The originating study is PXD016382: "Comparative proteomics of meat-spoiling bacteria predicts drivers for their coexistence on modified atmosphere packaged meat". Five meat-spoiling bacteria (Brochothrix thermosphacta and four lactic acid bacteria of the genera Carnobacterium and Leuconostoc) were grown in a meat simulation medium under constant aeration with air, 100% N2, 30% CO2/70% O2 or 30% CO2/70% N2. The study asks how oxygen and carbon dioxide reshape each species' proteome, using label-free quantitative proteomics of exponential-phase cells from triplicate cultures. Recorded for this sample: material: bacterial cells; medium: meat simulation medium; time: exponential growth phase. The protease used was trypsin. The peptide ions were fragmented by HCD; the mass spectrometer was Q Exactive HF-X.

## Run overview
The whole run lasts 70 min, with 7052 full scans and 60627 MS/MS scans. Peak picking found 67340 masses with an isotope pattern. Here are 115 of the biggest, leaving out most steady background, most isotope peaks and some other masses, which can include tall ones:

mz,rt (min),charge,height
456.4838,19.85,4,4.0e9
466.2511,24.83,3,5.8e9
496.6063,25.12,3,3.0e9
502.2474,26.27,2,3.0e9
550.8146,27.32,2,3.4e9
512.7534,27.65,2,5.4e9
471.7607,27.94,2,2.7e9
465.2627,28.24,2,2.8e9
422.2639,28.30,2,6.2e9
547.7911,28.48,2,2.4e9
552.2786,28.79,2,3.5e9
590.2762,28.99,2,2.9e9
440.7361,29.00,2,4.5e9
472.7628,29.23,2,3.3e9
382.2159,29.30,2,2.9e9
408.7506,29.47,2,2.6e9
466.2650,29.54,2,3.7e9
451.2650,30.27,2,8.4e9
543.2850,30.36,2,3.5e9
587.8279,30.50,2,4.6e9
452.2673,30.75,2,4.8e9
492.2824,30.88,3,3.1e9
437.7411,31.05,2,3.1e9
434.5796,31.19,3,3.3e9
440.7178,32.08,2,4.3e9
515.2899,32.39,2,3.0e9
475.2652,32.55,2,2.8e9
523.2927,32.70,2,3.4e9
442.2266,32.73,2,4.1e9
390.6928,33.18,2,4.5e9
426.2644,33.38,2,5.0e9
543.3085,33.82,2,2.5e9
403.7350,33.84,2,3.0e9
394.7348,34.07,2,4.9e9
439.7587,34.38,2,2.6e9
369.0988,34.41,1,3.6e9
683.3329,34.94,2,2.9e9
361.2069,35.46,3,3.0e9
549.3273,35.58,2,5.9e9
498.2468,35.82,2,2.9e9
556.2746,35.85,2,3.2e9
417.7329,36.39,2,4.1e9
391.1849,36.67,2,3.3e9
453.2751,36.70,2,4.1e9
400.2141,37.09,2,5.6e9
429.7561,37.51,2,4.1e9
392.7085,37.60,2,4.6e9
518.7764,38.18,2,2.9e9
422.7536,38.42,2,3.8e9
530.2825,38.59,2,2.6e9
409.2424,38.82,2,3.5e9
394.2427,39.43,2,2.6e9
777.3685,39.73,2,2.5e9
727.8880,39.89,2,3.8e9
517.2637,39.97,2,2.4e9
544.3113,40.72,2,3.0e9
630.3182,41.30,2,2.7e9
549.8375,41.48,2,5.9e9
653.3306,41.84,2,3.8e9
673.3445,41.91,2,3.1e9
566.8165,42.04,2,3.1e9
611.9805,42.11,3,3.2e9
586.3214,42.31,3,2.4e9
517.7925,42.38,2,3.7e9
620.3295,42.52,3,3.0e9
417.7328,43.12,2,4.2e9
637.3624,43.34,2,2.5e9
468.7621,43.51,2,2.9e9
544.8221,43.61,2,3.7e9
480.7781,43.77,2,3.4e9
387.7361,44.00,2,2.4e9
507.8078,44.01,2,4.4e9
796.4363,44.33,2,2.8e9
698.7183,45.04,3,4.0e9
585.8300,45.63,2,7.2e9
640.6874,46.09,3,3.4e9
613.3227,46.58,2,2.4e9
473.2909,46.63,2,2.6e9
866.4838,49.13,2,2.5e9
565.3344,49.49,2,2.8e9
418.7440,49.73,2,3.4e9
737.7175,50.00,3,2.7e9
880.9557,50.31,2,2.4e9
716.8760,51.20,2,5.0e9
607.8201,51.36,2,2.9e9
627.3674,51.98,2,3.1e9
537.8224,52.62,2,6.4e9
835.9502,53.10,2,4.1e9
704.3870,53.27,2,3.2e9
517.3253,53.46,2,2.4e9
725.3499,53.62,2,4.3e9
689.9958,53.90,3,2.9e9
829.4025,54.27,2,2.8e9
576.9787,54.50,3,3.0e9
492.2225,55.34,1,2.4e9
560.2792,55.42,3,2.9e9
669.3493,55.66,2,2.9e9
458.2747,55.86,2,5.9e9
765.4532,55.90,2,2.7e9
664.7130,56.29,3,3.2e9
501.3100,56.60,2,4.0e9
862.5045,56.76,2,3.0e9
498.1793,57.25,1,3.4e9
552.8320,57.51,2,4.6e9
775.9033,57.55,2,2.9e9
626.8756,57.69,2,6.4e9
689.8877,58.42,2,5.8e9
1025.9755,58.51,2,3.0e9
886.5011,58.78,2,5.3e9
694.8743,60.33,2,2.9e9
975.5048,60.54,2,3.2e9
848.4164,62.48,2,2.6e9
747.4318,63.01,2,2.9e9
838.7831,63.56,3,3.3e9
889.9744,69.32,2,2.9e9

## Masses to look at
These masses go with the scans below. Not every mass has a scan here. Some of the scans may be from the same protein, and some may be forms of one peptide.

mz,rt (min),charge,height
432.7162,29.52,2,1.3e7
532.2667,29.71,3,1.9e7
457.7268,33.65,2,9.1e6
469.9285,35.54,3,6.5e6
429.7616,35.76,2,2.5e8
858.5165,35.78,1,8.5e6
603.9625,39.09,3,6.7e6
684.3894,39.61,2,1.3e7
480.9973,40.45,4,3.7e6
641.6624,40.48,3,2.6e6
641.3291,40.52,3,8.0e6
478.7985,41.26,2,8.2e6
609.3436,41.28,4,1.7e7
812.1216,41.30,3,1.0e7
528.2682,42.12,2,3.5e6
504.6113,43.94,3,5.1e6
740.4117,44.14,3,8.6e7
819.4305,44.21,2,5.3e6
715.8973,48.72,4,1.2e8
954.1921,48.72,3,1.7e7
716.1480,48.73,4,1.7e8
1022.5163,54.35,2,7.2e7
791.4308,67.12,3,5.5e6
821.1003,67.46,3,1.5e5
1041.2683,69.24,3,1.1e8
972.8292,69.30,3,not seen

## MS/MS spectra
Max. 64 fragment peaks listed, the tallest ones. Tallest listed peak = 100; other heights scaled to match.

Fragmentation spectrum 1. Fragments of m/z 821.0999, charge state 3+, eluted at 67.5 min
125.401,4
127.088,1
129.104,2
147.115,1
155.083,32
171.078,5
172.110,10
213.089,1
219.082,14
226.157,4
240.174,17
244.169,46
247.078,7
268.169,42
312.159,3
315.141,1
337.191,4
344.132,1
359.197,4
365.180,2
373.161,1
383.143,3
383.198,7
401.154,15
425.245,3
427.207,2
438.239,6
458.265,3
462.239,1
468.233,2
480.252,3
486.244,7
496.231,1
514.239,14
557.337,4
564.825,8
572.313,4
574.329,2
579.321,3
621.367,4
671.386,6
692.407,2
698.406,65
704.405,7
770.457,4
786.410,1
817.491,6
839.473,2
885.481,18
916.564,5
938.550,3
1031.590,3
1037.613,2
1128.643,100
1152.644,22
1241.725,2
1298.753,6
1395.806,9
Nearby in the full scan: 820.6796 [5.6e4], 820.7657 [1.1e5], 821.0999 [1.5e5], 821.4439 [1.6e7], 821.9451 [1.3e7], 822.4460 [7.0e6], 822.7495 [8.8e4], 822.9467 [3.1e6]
Best hit: unassigned

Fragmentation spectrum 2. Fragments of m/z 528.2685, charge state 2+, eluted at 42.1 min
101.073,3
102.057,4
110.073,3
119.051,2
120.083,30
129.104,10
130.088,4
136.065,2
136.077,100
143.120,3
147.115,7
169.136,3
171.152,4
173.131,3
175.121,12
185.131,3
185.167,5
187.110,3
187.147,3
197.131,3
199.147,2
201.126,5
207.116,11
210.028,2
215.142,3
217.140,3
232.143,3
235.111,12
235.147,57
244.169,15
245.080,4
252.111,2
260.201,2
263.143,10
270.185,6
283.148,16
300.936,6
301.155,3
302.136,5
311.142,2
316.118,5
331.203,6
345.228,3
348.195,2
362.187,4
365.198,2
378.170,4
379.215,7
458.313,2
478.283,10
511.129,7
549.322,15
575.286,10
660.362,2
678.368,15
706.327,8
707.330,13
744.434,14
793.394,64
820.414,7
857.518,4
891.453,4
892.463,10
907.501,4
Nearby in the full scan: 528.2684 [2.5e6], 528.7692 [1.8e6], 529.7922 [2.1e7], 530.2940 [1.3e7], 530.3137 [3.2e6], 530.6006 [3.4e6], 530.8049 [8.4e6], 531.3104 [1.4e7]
Best hit: YVDEAVFGR
How sure: almost certain, 99%
Lower-ranked matches: none
From: YbaN family protein (KII88_02745, A0AB35FY16)
Peak annotations: imm E at 102.057; imm F at 120.083; imm Y at 136.077; y1 at 175.121; y2 at 232.143; a2 at 235.147; int DE at 245.080; b2 at 263.143; int DEA at 316.118; y3-NH3 at 362.187; b3 at 378.170; y3 at 379.215; y4 at 478.283; y5 at 549.322; y6 at 678.368; y7 at 793.394; y8 at 892.463

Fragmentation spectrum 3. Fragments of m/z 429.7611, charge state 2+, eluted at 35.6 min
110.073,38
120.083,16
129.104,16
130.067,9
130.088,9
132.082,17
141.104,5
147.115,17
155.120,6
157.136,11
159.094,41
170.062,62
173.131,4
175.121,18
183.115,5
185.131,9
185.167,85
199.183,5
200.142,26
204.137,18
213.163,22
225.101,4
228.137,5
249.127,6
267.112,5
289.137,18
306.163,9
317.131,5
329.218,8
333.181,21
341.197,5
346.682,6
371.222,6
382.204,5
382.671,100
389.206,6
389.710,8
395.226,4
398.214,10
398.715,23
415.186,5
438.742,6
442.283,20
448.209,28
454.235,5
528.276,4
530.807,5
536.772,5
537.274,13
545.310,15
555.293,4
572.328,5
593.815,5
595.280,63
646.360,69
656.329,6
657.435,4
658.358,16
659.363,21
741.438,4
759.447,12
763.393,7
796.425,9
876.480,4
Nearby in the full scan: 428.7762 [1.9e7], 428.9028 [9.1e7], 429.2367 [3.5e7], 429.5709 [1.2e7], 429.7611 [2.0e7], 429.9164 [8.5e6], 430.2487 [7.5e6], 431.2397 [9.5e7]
Best hit: VLTDAAIR
How sure: almost certain, 98%
Lower-ranked matches: none
From: DNA-directed RNA polymerase subunit beta' (rpoC, A0AB35G0Q7)
Peak annotations: y1 at 175.121; a2 at 185.167; b2 at 213.163; y7-H2O++ at 371.222; y5 at 545.310; y6 at 646.360; y7-H2O at 741.438; y7 at 759.447

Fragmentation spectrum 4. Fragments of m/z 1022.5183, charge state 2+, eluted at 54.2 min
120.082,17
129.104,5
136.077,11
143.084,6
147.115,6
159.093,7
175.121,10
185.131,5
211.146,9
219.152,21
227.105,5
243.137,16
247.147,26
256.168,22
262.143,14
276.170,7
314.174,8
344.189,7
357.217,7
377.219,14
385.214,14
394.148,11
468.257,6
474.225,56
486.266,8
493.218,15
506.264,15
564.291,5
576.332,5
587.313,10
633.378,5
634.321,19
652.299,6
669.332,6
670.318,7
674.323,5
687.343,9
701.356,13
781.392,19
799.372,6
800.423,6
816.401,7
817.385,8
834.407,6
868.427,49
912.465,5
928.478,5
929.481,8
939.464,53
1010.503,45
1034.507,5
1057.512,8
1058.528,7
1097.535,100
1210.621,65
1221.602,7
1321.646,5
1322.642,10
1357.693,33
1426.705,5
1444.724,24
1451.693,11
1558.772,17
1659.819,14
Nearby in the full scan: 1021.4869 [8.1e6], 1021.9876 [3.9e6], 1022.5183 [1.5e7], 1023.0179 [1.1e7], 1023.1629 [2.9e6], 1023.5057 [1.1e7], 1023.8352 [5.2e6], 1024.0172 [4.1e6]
Best hit: AALETNSFLSAASFQETTR
How sure: almost certain, 99%
Lower-ranked matches: none
From: DNA-directed RNA polymerase subunit beta' (rpoC, A0AB35G0Q7)
Peak annotations: imm F at 120.082; b2 at 143.084; y1 at 175.121; int AL at 185.131; int LE at 243.137; b3 at 256.168; y2 at 276.170; int ALE at 314.174; int LET at 344.189; a4 at 357.217; y3 at 377.219; b4 at 385.214; b5 at 486.266; y4 at 506.264; y5 at 634.321; b7-H2O at 669.332; b7-NH3 at 670.318; b7 at 687.343; y6 at 781.392; b8-H2O at 816.401; b8-NH3 at 817.385; b8 at 834.407; y7 at 868.427; b9-H2O at 929.481; y8 at 939.464; y9 at 1010.503; y10 at 1097.535; y11 at 1210.621; y12 at 1357.693; y13-H2O at 1426.705; y13 at 1444.724; y14 at 1558.772; y15 at 1659.819
Likely co-fragmented peptide: VFMDVETYEQVNLPDDK (2+, m/z 1021.48): y1 at 147.115; b2 at 247.147; y2 at 262.143; y4 at 474.225; b4 at 493.218; y5 at 587.313; y6 at 701.356; y7 at 800.423; y11 at 1321.646

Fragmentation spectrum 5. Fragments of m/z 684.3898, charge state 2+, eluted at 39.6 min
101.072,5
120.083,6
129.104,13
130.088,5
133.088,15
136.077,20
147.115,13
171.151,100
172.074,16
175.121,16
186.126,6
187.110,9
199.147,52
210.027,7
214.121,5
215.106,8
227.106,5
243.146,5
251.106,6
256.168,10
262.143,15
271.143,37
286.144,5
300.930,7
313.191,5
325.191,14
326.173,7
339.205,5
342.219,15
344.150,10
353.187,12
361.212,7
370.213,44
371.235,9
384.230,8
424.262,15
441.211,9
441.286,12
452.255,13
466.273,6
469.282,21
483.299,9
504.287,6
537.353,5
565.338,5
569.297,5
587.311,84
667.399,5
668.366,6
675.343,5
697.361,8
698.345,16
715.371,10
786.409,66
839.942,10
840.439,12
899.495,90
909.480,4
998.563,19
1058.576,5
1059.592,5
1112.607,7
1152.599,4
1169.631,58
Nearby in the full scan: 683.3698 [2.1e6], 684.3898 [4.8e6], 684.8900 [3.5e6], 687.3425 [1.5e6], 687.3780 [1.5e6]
Best hit: VVGNVIAQPEVDK
How sure: almost certain, 99%
Lower-ranked matches: none
From: DNA-directed RNA polymerase subunit beta' (rpoC, A0AB35G0Q7)
Peak annotations: imm Q at 101.072; y1-H2O at 129.104; y1-NH3 at 130.088; y1 at 147.115; a2 at 171.151; int GN at 172.074; int NV-CO at 186.126; int VD-CO at 187.110; b2 at 199.147; int NV at 214.121; int VD at 215.106; int PE at 227.106; b3 at 256.168; y2 at 262.143; int VGN at 271.143; int IAQ at 313.191; int PEV at 326.173; a4 at 342.219; int EVD at 344.150; b4-NH3 at 353.187; y3 at 361.212; b4 at 370.213; int GNVI at 384.230; a5 at 441.286; b5-NH3 at 452.255; b5 at 469.282; b6-NH3 at 565.338; y5-H2O at 569.297; y5 at 587.311; y6-H2O at 697.361; y6-NH3 at 698.345; y6 at 715.371; y7 at 786.409; y8 at 899.495; y9 at 998.563; y10 at 1112.607; y11-NH3 at 1152.599; y11 at 1169.631

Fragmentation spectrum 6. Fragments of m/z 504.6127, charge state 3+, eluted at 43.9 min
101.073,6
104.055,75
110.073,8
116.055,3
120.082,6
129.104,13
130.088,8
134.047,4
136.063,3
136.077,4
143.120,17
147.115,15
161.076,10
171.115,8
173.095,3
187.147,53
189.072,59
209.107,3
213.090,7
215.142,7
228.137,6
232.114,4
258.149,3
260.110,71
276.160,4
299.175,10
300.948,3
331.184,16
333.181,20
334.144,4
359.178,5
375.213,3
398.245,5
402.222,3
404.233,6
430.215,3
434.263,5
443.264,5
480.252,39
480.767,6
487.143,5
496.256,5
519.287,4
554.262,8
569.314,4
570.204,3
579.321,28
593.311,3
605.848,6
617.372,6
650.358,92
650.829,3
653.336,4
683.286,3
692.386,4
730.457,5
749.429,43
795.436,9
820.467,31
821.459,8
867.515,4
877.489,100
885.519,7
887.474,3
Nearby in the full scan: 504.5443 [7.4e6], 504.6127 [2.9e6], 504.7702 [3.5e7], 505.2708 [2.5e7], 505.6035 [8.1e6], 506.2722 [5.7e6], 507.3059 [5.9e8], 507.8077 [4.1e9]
Best hit: EATPDIPKLDDVAK
How sure: about even, 60%
Lower-ranked matches: other [about even, 40%]
From: DNA-directed RNA polymerase subunit beta' (rpoC, A0AB35G0Q7), if the peptide is right
Peak annotations: y1-NH3 at 130.088; y1 at 147.115; a2 at 173.095; y8++ at 443.264; y11++ at 605.848; y8 at 885.519

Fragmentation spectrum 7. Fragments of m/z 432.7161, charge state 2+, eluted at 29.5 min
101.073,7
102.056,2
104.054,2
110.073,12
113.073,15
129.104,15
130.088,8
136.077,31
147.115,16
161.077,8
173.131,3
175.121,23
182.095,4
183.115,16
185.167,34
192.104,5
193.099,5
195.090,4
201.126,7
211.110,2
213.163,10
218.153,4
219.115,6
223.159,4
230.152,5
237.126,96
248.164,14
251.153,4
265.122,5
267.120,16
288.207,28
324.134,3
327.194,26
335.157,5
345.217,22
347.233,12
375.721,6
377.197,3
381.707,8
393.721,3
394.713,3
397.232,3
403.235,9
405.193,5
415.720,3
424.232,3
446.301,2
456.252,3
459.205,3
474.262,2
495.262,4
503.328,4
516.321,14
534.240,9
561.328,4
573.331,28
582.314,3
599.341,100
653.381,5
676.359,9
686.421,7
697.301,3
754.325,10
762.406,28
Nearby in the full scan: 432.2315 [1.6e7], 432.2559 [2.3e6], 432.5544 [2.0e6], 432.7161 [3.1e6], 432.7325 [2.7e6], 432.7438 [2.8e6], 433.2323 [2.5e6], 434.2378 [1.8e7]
Best hit: [+42.0106]-M[+15.9949]NAIETK
How sure: about even, 60%
Lower-ranked matches: other [about even, 40%]
From: Tryptophan synthase alpha chain (trpA, A0A1D2LZE9, Brochothrix thermosphacta), if the peptide is right
Peak annotations: imm E at 102.056; imm M at 104.054; y1-NH3 at 130.088; y1 at 147.115; y2-H2O at 230.152; y2 at 248.164; y3 at 377.197; y5 at 561.328

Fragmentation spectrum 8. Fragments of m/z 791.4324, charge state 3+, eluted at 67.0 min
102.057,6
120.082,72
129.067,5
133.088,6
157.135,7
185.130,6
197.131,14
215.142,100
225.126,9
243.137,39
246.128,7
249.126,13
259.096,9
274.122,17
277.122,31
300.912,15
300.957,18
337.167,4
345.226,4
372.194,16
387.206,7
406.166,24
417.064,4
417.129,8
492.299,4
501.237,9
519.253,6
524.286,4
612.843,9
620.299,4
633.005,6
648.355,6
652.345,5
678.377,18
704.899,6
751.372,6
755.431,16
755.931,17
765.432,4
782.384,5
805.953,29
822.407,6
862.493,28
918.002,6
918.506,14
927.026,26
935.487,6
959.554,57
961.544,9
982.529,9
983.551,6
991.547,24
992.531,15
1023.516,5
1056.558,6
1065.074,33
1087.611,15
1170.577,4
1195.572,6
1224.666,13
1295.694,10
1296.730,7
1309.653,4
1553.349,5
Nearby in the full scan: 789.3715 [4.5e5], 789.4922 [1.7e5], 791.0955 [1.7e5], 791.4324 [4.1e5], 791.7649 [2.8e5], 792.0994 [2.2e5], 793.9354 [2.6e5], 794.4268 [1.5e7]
Best hit: EIFEELTTLAHQPAIWFVAR with an M+1 precursor
How sure: almost certain, 99%
Lower-ranked matches: none
From: MarR family transcriptional regulator (KII88_04670, A0AB35FZI1)
Peak annotations: a1 at 102.057; imm F at 120.082; int LA-CO at 157.135; int LA at 185.130; a2 at 215.142; b2-H2O at 225.126; b2 at 243.137; int FE-CO at 249.126; int EE at 259.096; int FE at 277.122; int AHQ at 337.167; y3 at 345.226; b3-H2O at 372.194; int FEE at 406.166; y4 at 492.299; b4-H2O at 501.237; b4 at 519.253; y10++ at 612.843; y11++ at 648.355; y5 at 678.377; y12++ at 704.899; y13++ at 755.431; y13++ isotope at 755.931; b14-NH3++ at 782.384; y14++ at 805.953; y7 at 862.493; y16-H2O++ at 918.002; y16-NH3++ at 918.506; y16++ at 927.026; y8 at 959.554; y17-H2O++ at 982.529; y17++ at 991.547; y18-NH3++ at 1056.558; y18++ at 1065.074; y9 at 1087.611; y10 at 1224.666; y11 at 1295.694

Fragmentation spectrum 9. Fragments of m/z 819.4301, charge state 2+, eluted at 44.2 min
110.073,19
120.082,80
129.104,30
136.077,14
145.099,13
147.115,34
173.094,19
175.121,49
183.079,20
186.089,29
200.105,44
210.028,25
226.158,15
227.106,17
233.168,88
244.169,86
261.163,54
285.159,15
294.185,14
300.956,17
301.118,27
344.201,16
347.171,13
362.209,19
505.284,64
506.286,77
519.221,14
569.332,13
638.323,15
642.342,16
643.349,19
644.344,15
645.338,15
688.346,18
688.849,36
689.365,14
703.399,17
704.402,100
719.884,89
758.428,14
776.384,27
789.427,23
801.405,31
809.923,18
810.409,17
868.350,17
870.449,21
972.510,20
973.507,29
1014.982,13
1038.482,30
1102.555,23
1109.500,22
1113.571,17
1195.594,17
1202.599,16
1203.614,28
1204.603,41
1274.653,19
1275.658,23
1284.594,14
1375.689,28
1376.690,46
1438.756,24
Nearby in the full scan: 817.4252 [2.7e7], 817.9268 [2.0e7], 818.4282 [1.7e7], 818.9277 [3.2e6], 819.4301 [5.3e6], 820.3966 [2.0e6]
Best hit: AQPEVDKEATPDIPK
How sure: more likely than not, 70%
Lower-ranked matches: other [less likely, 30%]
From: DNA-directed RNA polymerase subunit beta' (rpoC, A0AB35G0Q7), if the peptide is right
Peak annotations: y1-H2O at 129.104; y1 at 147.115; b2-NH3 at 183.079; b2 at 200.105; y2-H2O at 226.158; y2 at 244.169; y7-H2O++ at 362.209; y5 at 569.332; b13-H2O++ at 688.849; y13++ at 719.884; b13-H2O at 1376.690; y13 at 1438.756

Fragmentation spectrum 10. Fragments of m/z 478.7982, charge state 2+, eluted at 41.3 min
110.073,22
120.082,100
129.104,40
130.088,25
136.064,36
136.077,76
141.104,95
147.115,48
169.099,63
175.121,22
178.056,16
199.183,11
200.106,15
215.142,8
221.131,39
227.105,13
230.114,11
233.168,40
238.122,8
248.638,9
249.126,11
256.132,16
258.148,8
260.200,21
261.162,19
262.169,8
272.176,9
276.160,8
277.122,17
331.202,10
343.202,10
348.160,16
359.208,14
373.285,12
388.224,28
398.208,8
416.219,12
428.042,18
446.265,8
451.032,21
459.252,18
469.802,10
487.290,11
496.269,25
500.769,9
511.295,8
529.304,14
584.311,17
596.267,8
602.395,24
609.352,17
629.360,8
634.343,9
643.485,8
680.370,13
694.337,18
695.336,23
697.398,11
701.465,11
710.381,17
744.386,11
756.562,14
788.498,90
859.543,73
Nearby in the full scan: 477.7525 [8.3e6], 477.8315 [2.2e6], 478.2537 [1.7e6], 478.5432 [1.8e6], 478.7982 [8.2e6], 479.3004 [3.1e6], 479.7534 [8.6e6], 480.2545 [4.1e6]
Best hit: PASVTQIIK
How sure: almost certain, 99%
Lower-ranked matches: none
From: MarR family transcriptional regulator (KII88_04670, A0AB35FZI1)
Peak annotations: y1-H2O at 129.104; y1-NH3 at 130.088; a2 at 141.104; y1 at 147.115; b2 at 169.099; b3-H2O at 238.122; b3 at 256.132; int ASV at 258.148; y2 at 260.200; int TQI at 343.202; y3 at 373.285; int SVTQ at 416.219; b6 at 584.311; y5 at 602.395; b7-NH3 at 680.370; b7 at 697.398; y6 at 701.465; y7 at 788.498; y8 at 859.543

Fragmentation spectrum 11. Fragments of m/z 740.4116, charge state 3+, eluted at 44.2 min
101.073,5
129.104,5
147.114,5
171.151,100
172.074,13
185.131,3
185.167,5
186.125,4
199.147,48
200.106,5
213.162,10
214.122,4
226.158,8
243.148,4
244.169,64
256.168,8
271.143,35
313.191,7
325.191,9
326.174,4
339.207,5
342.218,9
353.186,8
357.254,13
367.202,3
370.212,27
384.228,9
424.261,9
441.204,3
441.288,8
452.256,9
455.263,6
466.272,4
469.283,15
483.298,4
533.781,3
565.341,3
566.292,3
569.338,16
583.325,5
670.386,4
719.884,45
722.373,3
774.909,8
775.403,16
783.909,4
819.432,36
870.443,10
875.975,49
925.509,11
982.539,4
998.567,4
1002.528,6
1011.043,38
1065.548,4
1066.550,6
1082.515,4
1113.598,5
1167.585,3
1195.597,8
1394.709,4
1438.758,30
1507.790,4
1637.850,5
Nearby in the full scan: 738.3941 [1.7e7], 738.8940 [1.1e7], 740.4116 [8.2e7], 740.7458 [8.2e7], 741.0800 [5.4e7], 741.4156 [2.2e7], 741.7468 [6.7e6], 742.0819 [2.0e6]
Against scan 5, this peptide measures about 851.45 Da heavier. The peaks in common include scan 5's b2, b3, b4, b5 and y1. Moved by the same mass: scan 5's y2 to 1113.598 (y10 here), y5 to 1438.758 (y13 here), y7 to 1637.850 (y15 here).
Best hit: VVGNVIAQPEVDKEATPDIPK
How sure: almost certain, 99%
Lower-ranked matches: none
From: DNA-directed RNA polymerase subunit beta' (rpoC, A0AB35G0Q7)
Peak annotations: imm Q at 101.073; y1-H2O at 129.104; y1 at 147.114; a2 at 171.151; int GN at 172.074; int IA at 185.131; int VI-CO at 185.167; int NV-CO at 186.125; b2 at 199.147; int AQ at 200.106; int VI at 213.162; int NV at 214.122; y2-H2O at 226.158; y2 at 244.169; b3 at 256.168; int VGN at 271.143; int IAQ at 313.191; int PEV at 326.174; a4 at 342.218; b4-NH3 at 353.186; y3 at 357.254; b4 at 370.212; int GNVI at 384.228; int PEVD at 441.204; a5 at 441.288; b5-NH3 at 452.256; b5 at 469.283; b6-NH3 at 565.341; y5 at 569.338; y6 at 670.386; y13++ at 719.884; y14-H2O++ at 774.909; y14-NH3++ at 775.403; y14++ at 783.909; y15++ at 819.432; y16++ at 875.975; y17++ at 925.509; y18++ at 982.539; y9 at 998.567; y19-NH3++ at 1002.528; y19++ at 1011.043; y10 at 1113.598; y13 at 1438.758; y15 at 1637.850

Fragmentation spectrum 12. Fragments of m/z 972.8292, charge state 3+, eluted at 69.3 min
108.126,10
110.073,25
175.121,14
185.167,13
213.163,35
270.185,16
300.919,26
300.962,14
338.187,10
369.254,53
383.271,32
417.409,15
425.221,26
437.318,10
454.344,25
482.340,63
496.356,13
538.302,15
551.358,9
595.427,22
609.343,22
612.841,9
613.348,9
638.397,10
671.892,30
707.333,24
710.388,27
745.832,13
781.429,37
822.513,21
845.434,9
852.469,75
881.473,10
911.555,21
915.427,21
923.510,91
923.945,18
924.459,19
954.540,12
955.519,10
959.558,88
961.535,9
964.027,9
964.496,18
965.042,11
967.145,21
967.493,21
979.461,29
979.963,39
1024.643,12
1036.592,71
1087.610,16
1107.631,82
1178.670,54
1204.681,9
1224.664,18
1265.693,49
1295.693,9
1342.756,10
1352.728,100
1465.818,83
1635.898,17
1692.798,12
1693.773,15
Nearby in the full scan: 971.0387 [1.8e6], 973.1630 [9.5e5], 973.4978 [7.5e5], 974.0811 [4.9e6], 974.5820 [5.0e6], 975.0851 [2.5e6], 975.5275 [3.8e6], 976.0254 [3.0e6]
Best hit: MDDREIFEELTT[+27.9949]LAHQPAIWFVAR
How sure: less likely, 10%
Lower-ranked matches: MDDREIFEELT[+27.9949]TLAHQPAIWFVAR [less likely, 10%]; [+27.9949]-MDDREIFEELTTLAHQPAIWFVAR [less likely, 5%]; other [more likely than not, 75%]
The peaks do not settle the modification site.
From: MarR family transcriptional regulator (KII88_04670, A0AB35FZI1), if the peptide is right
Peak annotations under the best match: imm H at 110.073; y1 at 175.121; y10++ at 612.841; y10++ isotope at 613.348; b12-H2O++ at 745.832; b15++ at 915.427; y8 at 959.558; prec-NH3+++ at 967.145; b16++ at 979.461; b16++ isotope at 979.963; y9 at 1087.610; y10 at 1224.664; y11 at 1295.693; b14 at 1692.798

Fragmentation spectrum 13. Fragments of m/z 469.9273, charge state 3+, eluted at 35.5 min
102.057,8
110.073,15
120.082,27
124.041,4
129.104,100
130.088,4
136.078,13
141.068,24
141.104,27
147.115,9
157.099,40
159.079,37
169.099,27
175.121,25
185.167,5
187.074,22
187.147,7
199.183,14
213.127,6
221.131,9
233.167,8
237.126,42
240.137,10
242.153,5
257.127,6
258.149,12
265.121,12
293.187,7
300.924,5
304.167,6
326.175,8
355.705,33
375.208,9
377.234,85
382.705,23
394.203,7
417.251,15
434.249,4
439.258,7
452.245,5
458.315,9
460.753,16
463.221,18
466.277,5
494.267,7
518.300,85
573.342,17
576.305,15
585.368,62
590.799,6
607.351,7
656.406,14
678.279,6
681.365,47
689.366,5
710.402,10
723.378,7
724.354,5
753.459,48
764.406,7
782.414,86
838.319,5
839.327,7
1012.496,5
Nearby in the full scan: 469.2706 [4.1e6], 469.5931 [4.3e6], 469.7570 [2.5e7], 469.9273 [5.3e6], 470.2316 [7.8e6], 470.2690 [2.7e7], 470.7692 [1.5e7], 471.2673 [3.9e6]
Best hit: IIPAGTGMAEYRK with an M+1 precursor
How sure: less likely, 35%
Lower-ranked matches: other [more likely than not, 65%]
From: DNA-directed RNA polymerase subunit beta' (rpoC, A0AB35G0Q7), if the peptide is right
Peak annotations: imm E at 102.057; y1-H2O at 129.104; y1-NH3 at 130.088; imm Y at 136.078; y1 at 147.115; a2 at 199.183; y3 at 466.277; y11++ at 590.799; b8-H2O at 723.378; y9 at 1012.496

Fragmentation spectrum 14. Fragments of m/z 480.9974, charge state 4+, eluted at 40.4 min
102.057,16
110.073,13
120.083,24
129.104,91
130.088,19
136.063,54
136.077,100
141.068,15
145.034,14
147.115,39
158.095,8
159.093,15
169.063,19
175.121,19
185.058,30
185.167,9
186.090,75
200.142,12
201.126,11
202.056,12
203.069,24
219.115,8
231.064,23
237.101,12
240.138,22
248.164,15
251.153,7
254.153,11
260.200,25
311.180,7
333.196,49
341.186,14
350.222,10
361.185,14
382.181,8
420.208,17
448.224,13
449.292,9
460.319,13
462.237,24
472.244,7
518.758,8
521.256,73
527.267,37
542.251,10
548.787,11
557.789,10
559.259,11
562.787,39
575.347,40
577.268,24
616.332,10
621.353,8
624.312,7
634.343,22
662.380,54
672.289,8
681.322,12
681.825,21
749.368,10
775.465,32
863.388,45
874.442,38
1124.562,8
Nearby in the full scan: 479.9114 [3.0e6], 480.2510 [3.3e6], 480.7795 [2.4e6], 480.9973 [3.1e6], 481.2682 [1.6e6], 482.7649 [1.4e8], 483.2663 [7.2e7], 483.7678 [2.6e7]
Best hit: KLNQHVMSDAYLTNMR
How sure: highly likely, 90%
Lower-ranked matches: none
From: MarR family transcriptional regulator (KII88_04670, A0AB35FZI1)
Peak annotations: imm H at 110.073; imm Y at 136.077; y1-NH3 at 158.095; y1 at 175.121; b5++ at 311.180; y3 at 420.208; b9-NH3++ at 518.758; y4 at 521.256; b9++ at 527.267; b10++ at 562.787; y5-H2O at 616.332; b5 at 621.353; y5 at 634.343; b10 at 1124.562
Likely co-fragmented peptide: IHVVLGNDETGER (3+, m/z 480.25): b2 at 251.153; b3 at 350.222; y3 at 361.185; b4 at 449.292; y4 at 462.237

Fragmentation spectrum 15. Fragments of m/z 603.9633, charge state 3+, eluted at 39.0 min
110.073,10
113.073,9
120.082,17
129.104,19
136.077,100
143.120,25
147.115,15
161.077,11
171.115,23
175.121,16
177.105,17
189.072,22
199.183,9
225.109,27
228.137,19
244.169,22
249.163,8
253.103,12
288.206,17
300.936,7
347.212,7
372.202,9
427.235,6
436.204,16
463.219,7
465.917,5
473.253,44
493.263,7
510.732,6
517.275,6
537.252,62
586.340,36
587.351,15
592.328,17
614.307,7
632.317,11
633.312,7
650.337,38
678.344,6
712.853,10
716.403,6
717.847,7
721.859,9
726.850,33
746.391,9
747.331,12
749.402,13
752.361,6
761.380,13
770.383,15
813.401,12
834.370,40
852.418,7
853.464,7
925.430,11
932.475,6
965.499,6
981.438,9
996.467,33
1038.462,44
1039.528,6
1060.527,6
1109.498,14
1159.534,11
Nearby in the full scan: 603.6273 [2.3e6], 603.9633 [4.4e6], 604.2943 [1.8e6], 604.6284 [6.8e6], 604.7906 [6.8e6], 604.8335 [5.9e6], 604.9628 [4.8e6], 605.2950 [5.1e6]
Best hit: LNQHVMSDAYLTNM[+15.9949]R with an M+1 precursor
How sure: almost certain, 99%
Lower-ranked matches: none
From: MarR family transcriptional regulator (KII88_04670, A0AB35FZI1)
Peak annotations: imm H at 110.073; imm Y at 136.077; y1 at 175.121; b2 at 228.137; y3-CH4SO at 372.202; y3 at 436.204; b8++ at 463.219; y4-CH4SO at 473.253; b4 at 493.263; y4 at 537.252; y5-CH4SO at 586.340; b5 at 592.328; y5-NH3 at 633.312; y5 at 650.337; y6-CH4SO at 749.402; y6 at 813.401; b8 at 925.430; b9 at 996.467; b10 at 1159.534

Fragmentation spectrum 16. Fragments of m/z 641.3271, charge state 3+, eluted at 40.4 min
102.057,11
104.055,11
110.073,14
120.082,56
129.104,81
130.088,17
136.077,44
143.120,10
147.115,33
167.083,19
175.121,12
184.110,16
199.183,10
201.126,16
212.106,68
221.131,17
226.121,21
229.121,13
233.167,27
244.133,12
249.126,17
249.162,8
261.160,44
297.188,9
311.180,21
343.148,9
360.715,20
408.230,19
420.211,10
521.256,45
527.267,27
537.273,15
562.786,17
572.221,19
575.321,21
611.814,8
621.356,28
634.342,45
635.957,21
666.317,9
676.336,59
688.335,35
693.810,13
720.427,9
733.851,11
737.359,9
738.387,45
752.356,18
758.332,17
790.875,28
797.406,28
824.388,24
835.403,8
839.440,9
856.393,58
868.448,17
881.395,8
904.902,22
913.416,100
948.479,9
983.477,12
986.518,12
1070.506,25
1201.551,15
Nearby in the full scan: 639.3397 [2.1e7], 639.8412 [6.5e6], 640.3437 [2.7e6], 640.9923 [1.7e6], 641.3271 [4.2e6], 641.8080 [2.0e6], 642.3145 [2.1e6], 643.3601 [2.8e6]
Best hit: KLNQHVMSDAYLTNMR with an M+1 precursor
How sure: almost certain, 99%
Lower-ranked matches: none
From: MarR family transcriptional regulator (KII88_04670, A0AB35FZI1)
Peak annotations: imm M at 104.055; imm H at 110.073; imm Y at 136.077; y1 at 175.121; b5++ at 311.180; b6++ at 360.715; y3 at 420.211; y4 at 521.256; b9++ at 527.267; b10++ at 562.786; b5 at 621.356; y5 at 634.342; b6 at 720.427; y6 at 797.406; y7 at 868.448; y8 at 983.477; y9 at 1070.506; y10 at 1201.551

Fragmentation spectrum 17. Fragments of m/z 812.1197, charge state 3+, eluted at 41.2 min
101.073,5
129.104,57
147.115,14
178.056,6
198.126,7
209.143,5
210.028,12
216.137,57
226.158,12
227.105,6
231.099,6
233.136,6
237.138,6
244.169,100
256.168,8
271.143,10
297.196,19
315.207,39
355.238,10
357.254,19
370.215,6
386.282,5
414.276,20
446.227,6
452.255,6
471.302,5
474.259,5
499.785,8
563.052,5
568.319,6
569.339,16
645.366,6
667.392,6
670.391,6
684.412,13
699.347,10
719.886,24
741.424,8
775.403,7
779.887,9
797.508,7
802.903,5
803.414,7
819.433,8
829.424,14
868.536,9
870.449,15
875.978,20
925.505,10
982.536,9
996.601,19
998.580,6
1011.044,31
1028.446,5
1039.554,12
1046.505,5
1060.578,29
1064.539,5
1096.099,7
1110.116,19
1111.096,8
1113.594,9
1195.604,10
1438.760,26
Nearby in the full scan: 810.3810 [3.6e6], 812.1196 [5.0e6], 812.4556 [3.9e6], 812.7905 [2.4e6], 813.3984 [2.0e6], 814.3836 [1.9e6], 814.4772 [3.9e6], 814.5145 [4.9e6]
Relative to scan 11, this peptide measures about 215.12 Da heavier. Recurring here: that scan's y10, y13, y13++, y15++, y16++, y17++, y18++ and y19++. Moved by the same mass: that scan's b2 to 414.276 (b4 here), b3 to 471.302 (b5 here), b5 to 684.412 (b7 here).
Best hit: SKVVGNVIAQPEVDKEATPDIPK
How sure: almost certain, 99%
Lower-ranked matches: none
From: DNA-directed RNA polymerase subunit beta' (rpoC, A0AB35G0Q7)
Peak annotations: imm Q at 101.073; y1-H2O at 129.104; y1 at 147.115; b2-H2O at 198.126; b2 at 216.137; y2-H2O at 226.158; int PE at 227.105; y2 at 244.169; int VVG at 256.168; int VGN at 271.143; b3-H2O at 297.196; b3 at 315.207; y3 at 357.254; int VVGN at 370.215; a4 at 386.282; b4 at 414.276; b5 at 471.302; y9++ at 499.785; b6-NH3 at 568.319; y5 at 569.339; b7-NH3 at 667.392; y6 at 670.391; b7 at 684.412; y13++ at 719.886; y7 at 741.424; y14-NH3++ at 775.403; y15++ at 819.433; b9 at 868.536; y16++ at 875.978; y17++ at 925.505; y18++ at 982.536; b10 at 996.601; y19++ at 1011.044; b20++ at 1039.554; y20++ at 1060.578; b21++ at 1096.099; y21++ at 1110.116; y10 at 1113.594; y13 at 1438.760

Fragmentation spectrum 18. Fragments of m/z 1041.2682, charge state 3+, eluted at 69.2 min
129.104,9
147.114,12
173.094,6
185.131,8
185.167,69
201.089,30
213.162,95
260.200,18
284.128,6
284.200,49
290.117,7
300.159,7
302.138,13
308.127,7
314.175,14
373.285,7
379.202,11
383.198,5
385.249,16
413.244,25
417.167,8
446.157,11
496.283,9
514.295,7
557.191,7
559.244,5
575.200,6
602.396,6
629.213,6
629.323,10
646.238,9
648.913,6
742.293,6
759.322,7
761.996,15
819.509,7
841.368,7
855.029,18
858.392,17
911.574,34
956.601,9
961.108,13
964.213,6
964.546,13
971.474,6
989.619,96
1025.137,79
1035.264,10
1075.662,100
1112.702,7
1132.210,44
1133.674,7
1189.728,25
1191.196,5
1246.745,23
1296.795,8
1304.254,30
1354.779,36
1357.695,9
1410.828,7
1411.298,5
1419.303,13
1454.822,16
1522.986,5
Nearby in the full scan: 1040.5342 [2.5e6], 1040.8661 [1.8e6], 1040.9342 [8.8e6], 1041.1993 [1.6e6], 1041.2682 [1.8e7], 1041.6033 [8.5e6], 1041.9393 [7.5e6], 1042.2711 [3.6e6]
Best hit: VLAETDNDLTAGVIADILAIRPASVTQIIK with an M+1 precursor
How sure: almost certain, 99%
Lower-ranked matches: none
From: MarR family transcriptional regulator (KII88_04670, A0AB35FZI1)
Peak annotations: y1-H2O at 129.104; y1 at 147.114; int TA at 173.094; int LA at 185.131; a2 at 185.167; int AE at 201.089; b2 at 213.162; y2 at 260.200; int AET-H2O at 284.128; b3 at 284.200; int IAD at 300.159; int AET at 302.138; int LAE at 314.175; y3 at 373.285; a4 at 385.249; b4 at 413.244; int AETD at 417.167; int TDND at 446.157; b5-H2O at 496.283; b5 at 514.295; y5 at 602.396; b6 at 629.323; y12++ at 648.913; y14++ at 761.996; y15++ at 819.509; b8-NH3 at 841.368; y16++ at 855.029; b8 at 858.392; y17++ at 911.574; y18++ at 961.108; b9 at 971.474; y19++ at 989.619; y20++ at 1025.137; prec-NH3+++ at 1035.264; y21++ at 1075.662; y22++ at 1132.210; y23++ at 1189.728; y24++ at 1246.745; y25++ at 1304.254; y26++ at 1354.779; y27++ at 1419.303; y28++ at 1454.822; y14 at 1522.986

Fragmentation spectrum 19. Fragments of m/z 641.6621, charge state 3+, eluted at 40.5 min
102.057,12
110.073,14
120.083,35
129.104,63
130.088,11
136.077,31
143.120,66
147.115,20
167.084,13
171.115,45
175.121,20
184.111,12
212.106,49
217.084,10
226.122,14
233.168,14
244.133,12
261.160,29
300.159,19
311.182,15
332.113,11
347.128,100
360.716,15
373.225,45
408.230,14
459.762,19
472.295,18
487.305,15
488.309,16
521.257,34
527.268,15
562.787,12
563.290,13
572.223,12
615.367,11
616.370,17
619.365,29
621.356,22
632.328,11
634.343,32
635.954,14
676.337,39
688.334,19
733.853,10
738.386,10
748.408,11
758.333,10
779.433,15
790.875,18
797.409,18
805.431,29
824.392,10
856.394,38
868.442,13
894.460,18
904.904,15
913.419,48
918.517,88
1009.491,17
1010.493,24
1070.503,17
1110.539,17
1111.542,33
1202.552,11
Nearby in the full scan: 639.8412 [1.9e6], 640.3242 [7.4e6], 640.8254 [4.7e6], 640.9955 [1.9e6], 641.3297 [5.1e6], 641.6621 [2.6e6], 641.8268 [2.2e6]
Best hit: KLNQHVMSDAYLTNMR with an M+2 precursor
How sure: almost certain, 99%
Lower-ranked matches: none
From: MarR family transcriptional regulator (KII88_04670, A0AB35FZI1)
Peak annotations: imm H at 110.073; imm Y at 136.077; y1 at 175.121; b5++ at 311.182; b6++ at 360.716; y4 at 521.257; b9++ at 527.268; b10++ at 562.787; b10++ isotope at 563.290; b5 at 621.356; y5 at 634.343; y6 at 797.409; y7 at 868.442; y9 at 1070.503

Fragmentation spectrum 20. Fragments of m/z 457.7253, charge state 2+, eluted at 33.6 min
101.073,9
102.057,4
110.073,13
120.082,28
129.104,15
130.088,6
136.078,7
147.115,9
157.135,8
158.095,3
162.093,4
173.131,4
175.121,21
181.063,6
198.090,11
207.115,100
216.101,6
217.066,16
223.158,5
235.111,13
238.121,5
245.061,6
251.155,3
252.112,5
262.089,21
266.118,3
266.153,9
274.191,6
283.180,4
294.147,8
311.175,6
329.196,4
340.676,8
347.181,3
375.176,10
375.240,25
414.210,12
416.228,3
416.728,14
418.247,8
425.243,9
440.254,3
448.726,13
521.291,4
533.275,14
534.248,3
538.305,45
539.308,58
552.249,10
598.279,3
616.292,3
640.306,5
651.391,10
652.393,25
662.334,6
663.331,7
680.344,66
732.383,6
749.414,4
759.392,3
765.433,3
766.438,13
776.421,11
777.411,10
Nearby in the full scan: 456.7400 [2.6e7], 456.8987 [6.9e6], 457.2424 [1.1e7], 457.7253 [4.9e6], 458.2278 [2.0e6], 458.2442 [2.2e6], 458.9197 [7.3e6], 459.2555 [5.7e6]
Best hit: SFFDRDK
How sure: highly likely, 85%
Lower-ranked matches: other [less likely, 15%]
From: MarR family transcriptional regulator (KII88_04670, A0AB35FZI1)
Peak annotations: imm F at 120.082; y1-H2O at 129.104; y1-NH3 at 130.088; y1 at 147.115; a2 at 207.115; b2 at 235.111; y5++ at 340.676; y6++ at 414.210; y3 at 418.247; prec-H2O++ at 448.726; y4 at 533.275; y5-H2O at 662.334; y5 at 680.344
Likely co-fragmented peptide: M[+15.9949]NIYTVR (2+, m/z 456.74): y1 at 175.121; b2 at 262.089; y2 at 274.191; b3 at 375.176; y3 at 375.240; y4 at 538.305; y5 at 651.391; y6 at 765.433

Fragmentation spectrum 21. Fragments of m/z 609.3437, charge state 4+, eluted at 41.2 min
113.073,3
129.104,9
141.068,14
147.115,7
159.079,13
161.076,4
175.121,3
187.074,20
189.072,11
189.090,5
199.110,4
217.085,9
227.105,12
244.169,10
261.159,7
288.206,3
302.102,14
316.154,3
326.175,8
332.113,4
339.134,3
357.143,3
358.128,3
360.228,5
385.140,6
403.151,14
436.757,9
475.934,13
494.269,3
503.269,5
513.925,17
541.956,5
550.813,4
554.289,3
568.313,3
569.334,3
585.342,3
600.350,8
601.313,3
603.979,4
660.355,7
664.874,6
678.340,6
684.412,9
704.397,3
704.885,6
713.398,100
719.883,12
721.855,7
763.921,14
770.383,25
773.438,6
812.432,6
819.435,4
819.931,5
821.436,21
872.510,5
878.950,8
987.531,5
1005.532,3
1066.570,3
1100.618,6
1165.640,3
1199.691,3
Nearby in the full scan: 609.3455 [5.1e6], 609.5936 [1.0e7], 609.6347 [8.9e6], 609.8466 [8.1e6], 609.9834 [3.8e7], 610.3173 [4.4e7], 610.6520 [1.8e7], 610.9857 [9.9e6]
Same neutral mass as scan 17, at another charge and at about the same time. Recurring here: scan 17's b7, y1, y2, y5, y13++ and y15++.
Best hit: SKVVGNVIAQPEVDKEATPDIPK
How sure: highly likely, 90%
Lower-ranked matches: none
From: DNA-directed RNA polymerase subunit beta' (rpoC, A0AB35G0Q7)
Peak annotations: y1-H2O at 129.104; y1 at 147.115; b2-NH3 at 199.110; y2 at 244.169; b6-NH3 at 568.313; y5 at 569.334; b6 at 585.342; b7 at 684.412; y13++ at 719.883; y15++ at 819.435; y15++ isotope at 819.931; y22-NH3++ at 1165.640
Likely co-fragmented peptide: ADDTPEVIDNRLEVNK (3+, m/z 609.98): b2 at 187.074; y2 at 261.159; b3 at 302.102; y3 at 360.228; b4 at 403.151; y7 at 872.510; y8 at 987.531; y9 at 1100.618; y10 at 1199.691

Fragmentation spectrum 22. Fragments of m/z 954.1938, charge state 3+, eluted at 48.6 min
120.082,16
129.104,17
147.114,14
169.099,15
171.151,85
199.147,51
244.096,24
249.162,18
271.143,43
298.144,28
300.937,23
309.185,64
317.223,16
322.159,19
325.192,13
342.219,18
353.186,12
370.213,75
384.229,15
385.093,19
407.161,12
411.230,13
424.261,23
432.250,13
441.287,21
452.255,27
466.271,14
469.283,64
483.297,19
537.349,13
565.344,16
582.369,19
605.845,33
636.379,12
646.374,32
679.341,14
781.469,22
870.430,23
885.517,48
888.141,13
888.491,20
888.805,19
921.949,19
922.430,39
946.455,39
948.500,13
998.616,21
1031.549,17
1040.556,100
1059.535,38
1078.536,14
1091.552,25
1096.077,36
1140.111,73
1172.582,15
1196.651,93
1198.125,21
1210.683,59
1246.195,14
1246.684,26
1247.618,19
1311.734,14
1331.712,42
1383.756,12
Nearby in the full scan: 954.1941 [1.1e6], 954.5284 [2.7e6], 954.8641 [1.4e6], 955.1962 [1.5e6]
Against scan 11, this peptide measures about 641.35 Da heavier. Shared peaks include that scan's b2, b4, b5 and y1. Moved by the same mass, divided by the ion's charge: scan 11's y2 to 885.517 (y8 here), y5 to 1210.683 (y11 here), y6 to 1311.734 (y12 here), y13++ to 1040.556 (y19++ here), y15++ to 1140.111 (y21++ here).
Best hit: VVGNVIAQPEVDKEATPDIPKLDDVAK
How sure: highly likely, 90%
Lower-ranked matches: none
From: DNA-directed RNA polymerase subunit beta' (rpoC, A0AB35G0Q7)
Peak annotations: y1-H2O at 129.104; y1 at 147.114; a2 at 171.151; b2 at 199.147; int VGN at 271.143; y3 at 317.223; a4 at 342.219; b4-NH3 at 353.186; b4 at 370.213; int GNVI at 384.229; y4 at 432.250; a5 at 441.287; b5-NH3 at 452.255; b5 at 469.283; b6-NH3 at 565.344; b6 at 582.369; y11++ at 605.845; b7-NH3 at 636.379; b8 at 781.469; y8 at 885.517; y25+++ at 888.141; y19-H2O++ at 1031.549; y19++ at 1040.556; y20-NH3++ at 1096.077; y21++ at 1140.111; y22++ at 1196.651; y11 at 1210.683; y23++ at 1246.195; y12 at 1311.734; y25++ at 1331.712

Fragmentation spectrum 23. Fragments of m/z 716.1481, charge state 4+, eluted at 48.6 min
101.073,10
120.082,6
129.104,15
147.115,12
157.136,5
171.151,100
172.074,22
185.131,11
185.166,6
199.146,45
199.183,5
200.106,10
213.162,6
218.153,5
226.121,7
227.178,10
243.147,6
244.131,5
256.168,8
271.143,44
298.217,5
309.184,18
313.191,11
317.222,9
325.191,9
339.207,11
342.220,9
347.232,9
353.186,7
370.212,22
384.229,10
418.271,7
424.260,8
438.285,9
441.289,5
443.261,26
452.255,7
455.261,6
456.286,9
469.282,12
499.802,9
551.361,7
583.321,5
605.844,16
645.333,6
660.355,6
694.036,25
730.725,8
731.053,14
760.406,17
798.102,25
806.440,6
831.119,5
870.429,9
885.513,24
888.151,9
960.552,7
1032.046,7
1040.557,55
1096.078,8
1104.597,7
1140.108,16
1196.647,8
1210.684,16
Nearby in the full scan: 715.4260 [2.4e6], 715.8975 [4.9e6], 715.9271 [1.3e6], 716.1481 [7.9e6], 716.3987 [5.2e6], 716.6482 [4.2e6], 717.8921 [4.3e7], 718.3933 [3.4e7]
Best hit: VVGNVIAQPEVDKEATPDIPKLDDVAK with an M+1 precursor
How sure: almost certain, 99%
Lower-ranked matches: none
From: DNA-directed RNA polymerase subunit beta' (rpoC, A0AB35G0Q7)
Peak annotations: imm Q at 101.073; y1-H2O at 129.104; y1 at 147.115; int IA-CO at 157.136; a2 at 171.151; int GN at 172.074; int IA at 185.131; int VI-CO at 185.166; b2 at 199.146; int AQ at 200.106; int VI at 213.162; y2 at 218.153; int QP at 226.121; int DK at 244.131; b3 at 256.168; int VGN at 271.143; int IAQ at 313.191; y3 at 317.222; a4 at 342.220; b4-NH3 at 353.186; b4 at 370.212; int GNVI at 384.229; a5 at 441.289; y8++ at 443.261; b5-NH3 at 452.255; b5 at 469.282; y9++ at 499.802; y11++ at 605.844; y19+++ at 694.036; y21+++ at 760.406; y22+++ at 798.102; y23+++ at 831.119; y8 at 885.513; y25+++ at 888.151; y19-NH3++ at 1032.046; y19++ at 1040.557; y20-NH3++ at 1096.078; y21++ at 1140.108; y22++ at 1196.647; y11 at 1210.684

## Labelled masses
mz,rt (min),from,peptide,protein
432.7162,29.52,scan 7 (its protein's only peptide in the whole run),[+42.0106]-M[+15.9949]NAIETK (uncertain),"trpA, if the peptide is right (rests on one peptide)"
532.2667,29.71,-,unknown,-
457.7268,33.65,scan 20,SFFDRDK,MarR family transcriptional regulator (A0AB35FZI1)
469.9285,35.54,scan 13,IIPAGTGMAEYRK with an M+1 precursor (only a guess),"rpoC, if the peptide is right"
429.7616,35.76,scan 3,VLTDAAIR,rpoC
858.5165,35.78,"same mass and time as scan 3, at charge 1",VLTDAAIR,rpoC
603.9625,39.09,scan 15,LNQHVMSDAYLTNM[+15.9949]R with an M+1 precursor,MarR family transcriptional regulator (A0AB35FZI1)
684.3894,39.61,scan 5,VVGNVIAQPEVDK,rpoC
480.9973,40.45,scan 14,KLNQHVMSDAYLTNMR,MarR family transcriptional regulator (A0AB35FZI1)
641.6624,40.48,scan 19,KLNQHVMSDAYLTNMR with an M+2 precursor,MarR family transcriptional regulator (A0AB35FZI1)
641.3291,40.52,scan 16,KLNQHVMSDAYLTNMR with an M+1 precursor,MarR family transcriptional regulator (A0AB35FZI1)
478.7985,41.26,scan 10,PASVTQIIK,MarR family transcriptional regulator (A0AB35FZI1)
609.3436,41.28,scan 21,SKVVGNVIAQPEVDKEATPDIPK,rpoC
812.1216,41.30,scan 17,SKVVGNVIAQPEVDKEATPDIPK,rpoC
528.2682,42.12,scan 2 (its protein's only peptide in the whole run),YVDEAVFGR,YbaN family protein (A0AB35FY16) (rests on one peptide)
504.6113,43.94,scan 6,EATPDIPKLDDVAK (uncertain),"rpoC, if the peptide is right"
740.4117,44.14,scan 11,VVGNVIAQPEVDKEATPDIPK,rpoC
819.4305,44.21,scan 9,AQPEVDKEATPDIPK (uncertain),"rpoC, if the peptide is right"
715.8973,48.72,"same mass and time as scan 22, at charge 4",VVGNVIAQPEVDKEATPDIPKLDDVAK,rpoC
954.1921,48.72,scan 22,VVGNVIAQPEVDKEATPDIPKLDDVAK,rpoC
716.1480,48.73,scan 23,VVGNVIAQPEVDKEATPDIPKLDDVAK with an M+1 precursor,rpoC
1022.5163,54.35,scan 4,AALETNSFLSAASFQETTR,rpoC
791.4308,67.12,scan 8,EIFEELTTLAHQPAIWFVAR with an M+1 precursor,MarR family transcriptional regulator (A0AB35FZI1)
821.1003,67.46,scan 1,unknown,-
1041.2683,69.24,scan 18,VLAETDNDLTAGVIADILAIRPASVTQIIK with an M+1 precursor,MarR family transcriptional regulator (A0AB35FZI1)
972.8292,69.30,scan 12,MDDREIFEELTT[+27.9949]LAHQPAIWFVAR (only a guess),"MarR family transcriptional regulator (A0AB35FZI1), if the peptide is right"

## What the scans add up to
- Scans 3, 4, 5, 11, 17, 21, 22 and 23: 6 peptides of DNA-directed RNA polymerase subunit beta' (rpoC, A0AB35G0Q7). These scans cover residues 1129-1155 and 1188-1216 of its 1220 residues. Scans 6, 9 and 13 may belong here too.
- Scans 8, 10, 14, 15, 16, 18, 19 and 20: 6 peptides of MarR family transcriptional regulator (KII88_04670, A0AB35FZI1). These scans cover residues 5-24, 44-73, 137-152 and 193-199 of its 203 residues. Scan 12 may belong here too.